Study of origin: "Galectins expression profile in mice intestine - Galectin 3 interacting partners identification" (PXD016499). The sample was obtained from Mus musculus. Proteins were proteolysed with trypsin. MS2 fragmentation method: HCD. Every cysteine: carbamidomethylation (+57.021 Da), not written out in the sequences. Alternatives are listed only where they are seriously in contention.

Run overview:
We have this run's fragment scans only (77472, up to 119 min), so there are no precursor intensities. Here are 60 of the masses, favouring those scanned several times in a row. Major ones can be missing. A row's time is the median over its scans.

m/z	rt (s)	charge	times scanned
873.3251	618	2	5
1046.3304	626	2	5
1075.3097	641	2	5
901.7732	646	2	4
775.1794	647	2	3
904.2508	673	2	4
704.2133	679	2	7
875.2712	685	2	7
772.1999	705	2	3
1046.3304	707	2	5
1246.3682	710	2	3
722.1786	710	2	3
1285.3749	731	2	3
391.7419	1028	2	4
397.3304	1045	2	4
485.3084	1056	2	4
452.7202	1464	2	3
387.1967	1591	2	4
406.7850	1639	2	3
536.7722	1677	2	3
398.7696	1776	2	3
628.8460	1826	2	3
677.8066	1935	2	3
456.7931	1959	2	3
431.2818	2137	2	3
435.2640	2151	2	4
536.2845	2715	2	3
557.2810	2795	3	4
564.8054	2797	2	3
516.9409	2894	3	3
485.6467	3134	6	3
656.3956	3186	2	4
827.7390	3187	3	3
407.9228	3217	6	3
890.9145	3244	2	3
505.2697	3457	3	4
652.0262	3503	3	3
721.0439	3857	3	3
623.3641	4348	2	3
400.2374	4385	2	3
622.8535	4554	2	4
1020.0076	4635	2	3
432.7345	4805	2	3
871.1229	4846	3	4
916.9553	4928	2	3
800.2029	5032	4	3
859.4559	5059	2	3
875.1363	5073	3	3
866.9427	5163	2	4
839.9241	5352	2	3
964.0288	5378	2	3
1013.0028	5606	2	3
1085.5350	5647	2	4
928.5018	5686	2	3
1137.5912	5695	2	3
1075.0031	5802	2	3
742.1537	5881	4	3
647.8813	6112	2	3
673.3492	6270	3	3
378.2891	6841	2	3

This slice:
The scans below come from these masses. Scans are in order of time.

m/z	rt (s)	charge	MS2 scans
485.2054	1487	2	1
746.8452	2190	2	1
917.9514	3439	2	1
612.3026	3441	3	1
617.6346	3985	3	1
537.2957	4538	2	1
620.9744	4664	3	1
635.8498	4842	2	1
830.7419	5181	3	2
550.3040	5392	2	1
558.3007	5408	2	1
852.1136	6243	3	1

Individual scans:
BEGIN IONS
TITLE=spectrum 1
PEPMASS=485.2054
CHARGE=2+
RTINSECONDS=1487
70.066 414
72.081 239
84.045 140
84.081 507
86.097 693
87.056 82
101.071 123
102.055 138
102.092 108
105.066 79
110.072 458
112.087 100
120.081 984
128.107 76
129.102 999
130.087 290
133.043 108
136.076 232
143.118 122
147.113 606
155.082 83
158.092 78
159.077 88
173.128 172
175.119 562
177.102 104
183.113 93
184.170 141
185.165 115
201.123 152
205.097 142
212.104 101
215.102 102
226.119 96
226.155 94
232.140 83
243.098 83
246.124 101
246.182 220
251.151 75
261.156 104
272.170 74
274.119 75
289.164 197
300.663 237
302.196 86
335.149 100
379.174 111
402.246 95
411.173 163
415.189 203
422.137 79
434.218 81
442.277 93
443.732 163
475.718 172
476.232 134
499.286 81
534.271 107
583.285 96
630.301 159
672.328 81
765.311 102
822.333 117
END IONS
Likeliest peptide: FGGNCVCR
Match confidence: near certain, 99%
Assigned peaks: {"Imm-V": 72.081, "Imm-N": 87.056, "Imm-R-NH3": 112.087, "Imm-F": 120.081, "Imm-C(cam)": 133.043, "y1-NH3": 158.092, "y1": 175.119, "a2": 177.102, "b2": 205.097, "y2": 335.149, "y3": 434.218, "y6": 765.311, "y7": 822.333}

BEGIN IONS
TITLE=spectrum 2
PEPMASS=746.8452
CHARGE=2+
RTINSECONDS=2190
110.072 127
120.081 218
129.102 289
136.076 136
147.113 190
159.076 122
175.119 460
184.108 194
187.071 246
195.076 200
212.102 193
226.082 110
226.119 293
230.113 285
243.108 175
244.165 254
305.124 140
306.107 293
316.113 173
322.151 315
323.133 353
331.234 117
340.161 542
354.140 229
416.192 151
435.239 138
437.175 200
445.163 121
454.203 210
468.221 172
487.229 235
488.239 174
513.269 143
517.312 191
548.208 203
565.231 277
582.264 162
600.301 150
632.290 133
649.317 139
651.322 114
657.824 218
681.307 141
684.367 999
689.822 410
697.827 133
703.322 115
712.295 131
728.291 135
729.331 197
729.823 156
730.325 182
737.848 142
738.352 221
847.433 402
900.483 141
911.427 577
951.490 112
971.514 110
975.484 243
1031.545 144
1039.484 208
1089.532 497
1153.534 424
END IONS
Likeliest peptide: NPQNQYPSELM[+15.9949]R
Match confidence: near certain, 99%
Assigned peaks: {"Imm-Y": 136.076, "y1": 175.119, "a2": 184.108, "b2-NH3": 195.076, "b2": 212.102, "y2-NH3": 305.124, "y2": 322.151, "b3-NH3": 323.133, "b3": 340.161, "y3": 435.239, "b4-NH3": 437.175, "b4": 454.203, "internal-PQNQ": 468.221, "b5-NH3": 565.231, "b5": 582.264, "y10-H2O++": 632.290, "y11-CH4SO++": 657.824, "y11-NH3++": 681.307, "y6-CH4SO": 684.367, "y11++": 689.822, "b6-NH3": 728.291, "precursor-H2O++": 737.848, "precursor-H2O++ iso1": 738.352, "y7-CH4SO": 847.433, "y7": 911.427, "y8-CH4SO": 975.484, "y8": 1039.484, "y9-CH4SO": 1089.532, "y9": 1153.534}

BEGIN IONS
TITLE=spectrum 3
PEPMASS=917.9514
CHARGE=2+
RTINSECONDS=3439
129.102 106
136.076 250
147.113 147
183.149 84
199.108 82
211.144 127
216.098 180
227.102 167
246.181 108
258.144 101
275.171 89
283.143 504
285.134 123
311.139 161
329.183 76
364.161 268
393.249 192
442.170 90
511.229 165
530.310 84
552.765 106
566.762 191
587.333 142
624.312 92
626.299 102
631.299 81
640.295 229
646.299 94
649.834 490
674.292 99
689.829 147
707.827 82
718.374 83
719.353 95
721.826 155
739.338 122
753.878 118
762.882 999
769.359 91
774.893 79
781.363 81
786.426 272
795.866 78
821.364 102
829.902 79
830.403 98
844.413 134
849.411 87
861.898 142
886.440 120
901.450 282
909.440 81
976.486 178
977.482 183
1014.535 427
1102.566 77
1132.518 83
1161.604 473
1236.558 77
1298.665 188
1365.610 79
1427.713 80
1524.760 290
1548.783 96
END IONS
Likeliest peptide: FYPEHFLDAQGHFVK
Match confidence: near certain, 99%
Assigned peaks: {"y1-H2O": 129.102, "Imm-Y": 136.076, "y1": 147.113, "internal-PE-CO": 199.108, "internal-PE": 227.102, "y2": 246.181, "a2": 283.143, "internal-HF": 285.134, "b2": 311.139, "internal-PEH": 364.161, "y3": 393.249, "internal-PEHF": 511.229, "y4": 530.310, "y5": 587.333, "internal-PEHFL": 624.312, "a5": 646.299, "y11++": 649.834, "b5": 674.292, "b12++": 721.826, "internal-PEHFLD": 739.338, "y13-H2O++": 753.878, "y13++": 762.882, "y7": 786.426, "b6": 821.364, "y14++": 844.413, "y8": 901.450, "precursor-NH3++": 909.440, "y9": 1014.535, "y10": 1161.604, "y11": 1298.665, "y12": 1427.713, "y13": 1524.760}

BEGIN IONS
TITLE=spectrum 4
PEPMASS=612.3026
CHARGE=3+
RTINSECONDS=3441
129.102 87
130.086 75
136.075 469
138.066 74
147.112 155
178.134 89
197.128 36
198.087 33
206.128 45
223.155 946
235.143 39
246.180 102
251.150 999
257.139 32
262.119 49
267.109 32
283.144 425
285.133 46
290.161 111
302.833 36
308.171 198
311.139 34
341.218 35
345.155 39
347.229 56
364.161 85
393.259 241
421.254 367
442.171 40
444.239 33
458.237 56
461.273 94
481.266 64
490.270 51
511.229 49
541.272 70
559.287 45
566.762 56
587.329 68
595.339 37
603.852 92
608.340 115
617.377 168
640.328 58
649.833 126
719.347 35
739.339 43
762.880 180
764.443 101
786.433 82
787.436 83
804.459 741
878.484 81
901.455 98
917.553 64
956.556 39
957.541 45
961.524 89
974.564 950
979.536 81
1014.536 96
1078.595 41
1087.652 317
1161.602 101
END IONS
Same neutral mass as scan 3, in a different charge state and at about the same time. Shared peaks include that scan's y1, y2, y5, y8, y9, y10, y11++ and y13++.
Likeliest peptide: FYPEHFLDAQGHFVK
Match confidence: near certain, 99%
Assigned peaks: {"y1-H2O": 129.102, "y1-NH3": 130.086, "Imm-Y": 136.075, "y1": 147.112, "y3++": 197.128, "y2": 246.180, "a2": 283.144, "b2": 311.139, "internal-PEH": 364.161, "internal-PEHF": 511.229, "y5": 587.329, "y11++": 649.833, "internal-PEHFLD": 739.339, "y13++": 762.880, "y8": 901.455, "y9": 1014.536, "y10": 1161.602}
Likely interfering peptide: HLGLPVFNTVK, 2+, precursor 612.86. Ions: b2 251.150, b3 308.171, y3 347.229, b4 421.254, y4 461.273, y5 608.340, b6 617.377, b7 764.443, y7 804.459, b8 878.484, y9 974.564, b9 979.536, b10 1078.595, y10 1087.652

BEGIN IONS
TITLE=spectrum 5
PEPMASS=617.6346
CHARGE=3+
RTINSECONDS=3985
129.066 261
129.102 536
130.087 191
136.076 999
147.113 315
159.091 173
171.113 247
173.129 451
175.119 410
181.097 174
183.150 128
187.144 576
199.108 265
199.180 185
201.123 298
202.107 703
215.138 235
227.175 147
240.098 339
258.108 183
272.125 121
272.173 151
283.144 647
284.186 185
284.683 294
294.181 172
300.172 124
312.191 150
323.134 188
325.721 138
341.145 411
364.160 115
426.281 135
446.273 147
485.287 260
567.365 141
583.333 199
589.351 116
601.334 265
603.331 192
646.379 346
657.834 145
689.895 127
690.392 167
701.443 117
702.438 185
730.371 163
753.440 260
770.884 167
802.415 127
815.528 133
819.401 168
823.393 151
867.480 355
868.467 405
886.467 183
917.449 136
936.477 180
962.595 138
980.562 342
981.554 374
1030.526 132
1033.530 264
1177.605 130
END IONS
Against scan 3, this peptide measures about 15.99 Da heavier. Recurring here: that scan's y1. Shifted by that mass: scan 3's y5 to 603.331, y7 to 802.415, y8 to 917.449, y9 to 1030.526, y10 to 1177.605.
Likeliest peptide: FYPEHFLDAQGH[+15.9949]FVK
Match confidence: likely, 70%
Assigned peaks: {"y1-H2O": 129.102, "y1-NH3": 130.087, "Imm-Y": 136.076, "y1": 147.113, "a2": 283.144, "internal-PEH": 364.160, "y5": 603.331, "y11++": 657.834, "y13++": 770.884, "y7": 802.415, "y8": 917.449, "y9": 1030.526, "y10": 1177.605}

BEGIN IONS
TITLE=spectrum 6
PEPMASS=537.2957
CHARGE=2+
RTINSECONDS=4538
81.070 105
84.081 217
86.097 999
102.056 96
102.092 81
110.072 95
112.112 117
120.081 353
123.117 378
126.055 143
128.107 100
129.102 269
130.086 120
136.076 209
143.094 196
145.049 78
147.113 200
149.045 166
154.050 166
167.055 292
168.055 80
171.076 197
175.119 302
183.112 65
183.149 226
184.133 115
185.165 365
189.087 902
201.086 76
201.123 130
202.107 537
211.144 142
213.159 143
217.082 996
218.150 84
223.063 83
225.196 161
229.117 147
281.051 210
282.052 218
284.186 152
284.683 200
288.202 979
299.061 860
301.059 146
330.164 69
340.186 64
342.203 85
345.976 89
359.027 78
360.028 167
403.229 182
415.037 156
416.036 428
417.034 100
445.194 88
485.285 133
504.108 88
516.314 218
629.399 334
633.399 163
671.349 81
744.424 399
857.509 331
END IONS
Likeliest peptide: SELDLLDIR
Match confidence: toss-up, 50%
Could also be: SEIDLLDIR (toss-up, 50%)
Assigned peaks, taking the likeliest candidate: {"Imm-L/I": 86.097, "Imm-E": 102.056, "y1": 175.119, "a2": 189.087, "b2": 217.082, "y2": 288.202, "b3": 330.164, "internal-LDL": 342.203, "y3": 403.229, "b4": 445.194, "y4": 516.314, "y5": 629.399, "y6": 744.424, "y7": 857.509}

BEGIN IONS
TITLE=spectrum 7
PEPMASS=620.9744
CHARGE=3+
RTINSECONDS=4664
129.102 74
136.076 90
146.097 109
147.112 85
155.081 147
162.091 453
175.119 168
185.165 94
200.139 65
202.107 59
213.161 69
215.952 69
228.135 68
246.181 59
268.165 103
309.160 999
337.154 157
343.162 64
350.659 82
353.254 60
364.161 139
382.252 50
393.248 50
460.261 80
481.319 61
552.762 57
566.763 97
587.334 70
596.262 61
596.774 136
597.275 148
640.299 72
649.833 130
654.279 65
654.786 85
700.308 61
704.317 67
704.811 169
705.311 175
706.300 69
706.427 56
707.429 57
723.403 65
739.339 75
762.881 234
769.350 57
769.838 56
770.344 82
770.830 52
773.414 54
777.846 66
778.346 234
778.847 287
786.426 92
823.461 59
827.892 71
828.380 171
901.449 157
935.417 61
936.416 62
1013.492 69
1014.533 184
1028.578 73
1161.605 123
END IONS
Compared with scan 3, the neutral mass is about 26.01 Da heavier. Shared peaks include scan 3's y3, y5, y7, y8, y9, y10, y11++ and y13++. Moved by the same mass: that scan's b2 to 337.154, b5 to 700.308.
Likeliest peptide: [+26.0157]-FYPEHFLDAQGHFVK
Match confidence: likely, 80%
Assigned peaks: {"y1-H2O": 129.102, "Imm-Y": 136.076, "a1": 146.097, "y1": 147.112, "y2": 246.181, "a2": 309.160, "b2": 337.154, "b5++": 350.659, "internal-PEH": 364.161, "y3": 393.248, "y5": 587.334, "y11++": 649.833, "b5": 700.308, "internal-PEHFLD": 739.339, "y13++": 762.881, "y7": 786.426, "y8": 901.449, "y9": 1014.533, "y10": 1161.605}

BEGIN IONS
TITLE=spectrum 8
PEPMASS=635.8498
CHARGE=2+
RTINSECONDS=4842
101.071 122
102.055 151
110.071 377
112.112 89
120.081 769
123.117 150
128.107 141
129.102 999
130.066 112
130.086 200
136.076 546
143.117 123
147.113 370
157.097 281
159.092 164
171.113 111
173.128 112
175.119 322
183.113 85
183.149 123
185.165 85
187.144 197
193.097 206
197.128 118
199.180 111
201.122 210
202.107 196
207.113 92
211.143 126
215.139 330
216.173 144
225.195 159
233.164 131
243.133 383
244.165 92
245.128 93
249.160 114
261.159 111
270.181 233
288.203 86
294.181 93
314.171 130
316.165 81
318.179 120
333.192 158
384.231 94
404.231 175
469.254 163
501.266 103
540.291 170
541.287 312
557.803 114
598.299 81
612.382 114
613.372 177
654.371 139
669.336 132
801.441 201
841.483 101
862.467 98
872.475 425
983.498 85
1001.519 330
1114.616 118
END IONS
Likeliest peptide: GVIEAFLHAWK
Match confidence: near certain, 99%
Assigned peaks: {"Imm-E": 102.055, "Imm-H": 110.071, "Imm-F": 120.081, "a2": 129.102, "y1-NH3": 130.086, "y1": 147.113, "b2": 157.097, "Imm-W": 159.092, "internal-IE-CO": 215.139, "internal-FL-CO": 233.164, "internal-IE": 243.133, "internal-FL": 261.159, "b3": 270.181, "internal-IEA": 314.171, "y2-NH3": 316.165, "y2": 333.192, "y3": 404.231, "internal-AFLH": 469.254, "y8++": 501.266, "y4": 541.287, "y9++": 557.803, "y5": 654.371, "y6": 801.441, "y7": 872.475, "y8": 1001.519}

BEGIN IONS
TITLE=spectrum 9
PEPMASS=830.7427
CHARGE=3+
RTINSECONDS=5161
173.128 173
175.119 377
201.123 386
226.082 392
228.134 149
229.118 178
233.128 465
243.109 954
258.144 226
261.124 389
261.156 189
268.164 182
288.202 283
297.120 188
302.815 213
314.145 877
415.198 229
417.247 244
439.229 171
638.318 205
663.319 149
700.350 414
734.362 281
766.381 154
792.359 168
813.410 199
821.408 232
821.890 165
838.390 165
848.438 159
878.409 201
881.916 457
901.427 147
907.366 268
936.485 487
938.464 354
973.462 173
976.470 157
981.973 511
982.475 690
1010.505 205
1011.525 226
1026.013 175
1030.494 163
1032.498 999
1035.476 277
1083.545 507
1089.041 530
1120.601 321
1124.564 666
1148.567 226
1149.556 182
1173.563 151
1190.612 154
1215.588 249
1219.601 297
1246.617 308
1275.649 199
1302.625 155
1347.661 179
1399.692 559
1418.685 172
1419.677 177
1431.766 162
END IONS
Likeliest peptide: NQALTSLSQEAQALKDEMDELR
Match confidence: near certain, 99%
Assigned peaks: {"internal-SL-CO": 173.128, "y1": 175.119, "internal-SL": 201.123, "b2-NH3": 226.082, "b2": 243.109, "y2": 288.202, "b3-NH3": 297.120, "b3": 314.145, "y3": 417.247, "y5": 663.319, "y6": 792.359, "y14++": 838.390, "y15++": 881.916, "y7": 907.366, "y16++": 938.464, "y17-NH3++": 973.462, "y17++": 981.973, "y17++ iso1": 982.475, "y18++": 1032.498, "y8": 1035.476, "y19++": 1089.041, "y20++": 1124.564, "y9": 1148.567, "b21-H2O++": 1149.556, "y10": 1219.601, "y11": 1347.661, "y12": 1418.685, "y12 iso1": 1419.677}
Likely interfering peptide: EVWYFGLQYVDNK, 2+, precursor 830.91. Ions: b2 229.118, y2 261.156, b3 415.198, y5 638.318, y9 1083.545, y10 1246.617

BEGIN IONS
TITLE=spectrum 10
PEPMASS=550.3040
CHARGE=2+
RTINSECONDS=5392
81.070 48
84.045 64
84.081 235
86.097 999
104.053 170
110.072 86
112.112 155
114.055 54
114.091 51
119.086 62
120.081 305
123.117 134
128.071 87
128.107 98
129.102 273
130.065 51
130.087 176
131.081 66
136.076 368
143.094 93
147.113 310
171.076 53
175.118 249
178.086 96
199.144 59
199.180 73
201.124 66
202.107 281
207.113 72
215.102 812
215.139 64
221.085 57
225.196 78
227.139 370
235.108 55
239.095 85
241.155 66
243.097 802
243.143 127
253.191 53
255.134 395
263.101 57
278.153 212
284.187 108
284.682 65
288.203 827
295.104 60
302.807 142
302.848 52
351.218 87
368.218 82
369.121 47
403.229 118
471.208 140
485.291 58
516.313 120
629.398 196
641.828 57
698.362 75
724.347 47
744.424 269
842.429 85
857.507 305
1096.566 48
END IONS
Likeliest peptide: [+26.0157]-SELDLLDIR
Match confidence: likely, 80%
Assigned peaks: {"Imm-E-H2O": 84.045, "Imm-L/I": 86.097, "b1": 114.055, "y1": 175.118, "a2": 215.102, "b2": 243.097, "y2": 288.203, "y3": 403.229, "b4": 471.208, "y4": 516.313, "y5": 629.398, "y6": 744.424, "y7": 857.507}

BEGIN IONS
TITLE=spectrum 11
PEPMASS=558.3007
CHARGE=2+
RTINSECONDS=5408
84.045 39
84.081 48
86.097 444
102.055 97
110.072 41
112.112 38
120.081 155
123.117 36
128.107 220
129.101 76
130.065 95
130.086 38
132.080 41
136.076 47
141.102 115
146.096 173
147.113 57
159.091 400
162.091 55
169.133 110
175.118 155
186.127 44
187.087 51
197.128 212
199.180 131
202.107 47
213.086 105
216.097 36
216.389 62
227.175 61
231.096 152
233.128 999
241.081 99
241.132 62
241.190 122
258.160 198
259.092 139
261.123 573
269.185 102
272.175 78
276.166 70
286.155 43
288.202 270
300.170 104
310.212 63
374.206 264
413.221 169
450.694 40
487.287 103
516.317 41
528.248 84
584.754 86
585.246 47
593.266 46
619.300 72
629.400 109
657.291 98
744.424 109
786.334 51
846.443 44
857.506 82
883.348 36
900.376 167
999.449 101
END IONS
Likeliest peptide: [+42.0106]-SELDLLDIR
Match confidence: likely, 80%
Assigned peaks: {"Imm-E-H2O": 84.045, "Imm-L/I": 86.097, "a1": 102.055, "y1": 175.118, "a2": 231.096, "b2-H2O": 241.081, "b2": 259.092, "y2": 288.202, "y4": 516.317, "y5": 629.400, "y6": 744.424, "y7": 857.506}

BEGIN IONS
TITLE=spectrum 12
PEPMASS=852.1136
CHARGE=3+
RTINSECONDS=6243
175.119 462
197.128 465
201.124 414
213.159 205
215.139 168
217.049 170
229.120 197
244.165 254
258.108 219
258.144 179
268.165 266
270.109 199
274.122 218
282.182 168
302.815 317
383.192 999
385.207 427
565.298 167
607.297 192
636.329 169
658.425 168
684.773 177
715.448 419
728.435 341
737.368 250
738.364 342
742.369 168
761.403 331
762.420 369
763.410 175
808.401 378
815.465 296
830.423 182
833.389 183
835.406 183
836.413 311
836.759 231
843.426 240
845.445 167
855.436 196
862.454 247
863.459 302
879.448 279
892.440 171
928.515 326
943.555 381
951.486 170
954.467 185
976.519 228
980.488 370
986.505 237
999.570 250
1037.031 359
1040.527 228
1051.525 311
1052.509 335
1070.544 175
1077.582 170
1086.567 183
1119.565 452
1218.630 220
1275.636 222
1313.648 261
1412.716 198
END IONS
Likeliest peptide: [+26.0157]-LGADVTAVEFLGHVGGIGIDMEISK
Match confidence: long shot, 35%
Assigned peaks: {"b2": 197.128, "b3": 268.165, "b4": 383.192, "b6-H2O": 565.298, "b7-H2O": 636.329, "y15++": 763.410, "y7": 835.406, "y8": 892.440, "y19++": 986.505, "y20++": 1037.031, "y21++": 1086.567, "y11": 1119.565, "y12": 1218.630, "y14": 1412.716}

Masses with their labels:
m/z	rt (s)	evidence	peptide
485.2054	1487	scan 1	FGGNCVCR
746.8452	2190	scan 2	NPQNQYPSELM[+15.9949]R
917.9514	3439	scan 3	FYPEHFLDAQGHFVK
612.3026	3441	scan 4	FYPEHFLDAQGHFVK
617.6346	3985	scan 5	FYPEHFLDAQGH[+15.9949]FVK (uncertain)
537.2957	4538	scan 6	SELDLLDIR (I or L uncertain)
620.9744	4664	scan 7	[+26.0157]-FYPEHFLDAQGHFVK (uncertain)
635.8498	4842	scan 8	GVIEAFLHAWK
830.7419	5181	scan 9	NQALTSLSQEAQALKDEMDELR
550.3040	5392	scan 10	[+26.0157]-SELDLLDIR (uncertain)
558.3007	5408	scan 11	[+42.0106]-SELDLLDIR (uncertain)
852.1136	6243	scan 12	[+26.0157]-LGADVTAVEFLGHVGGIGIDMEISK (only a guess)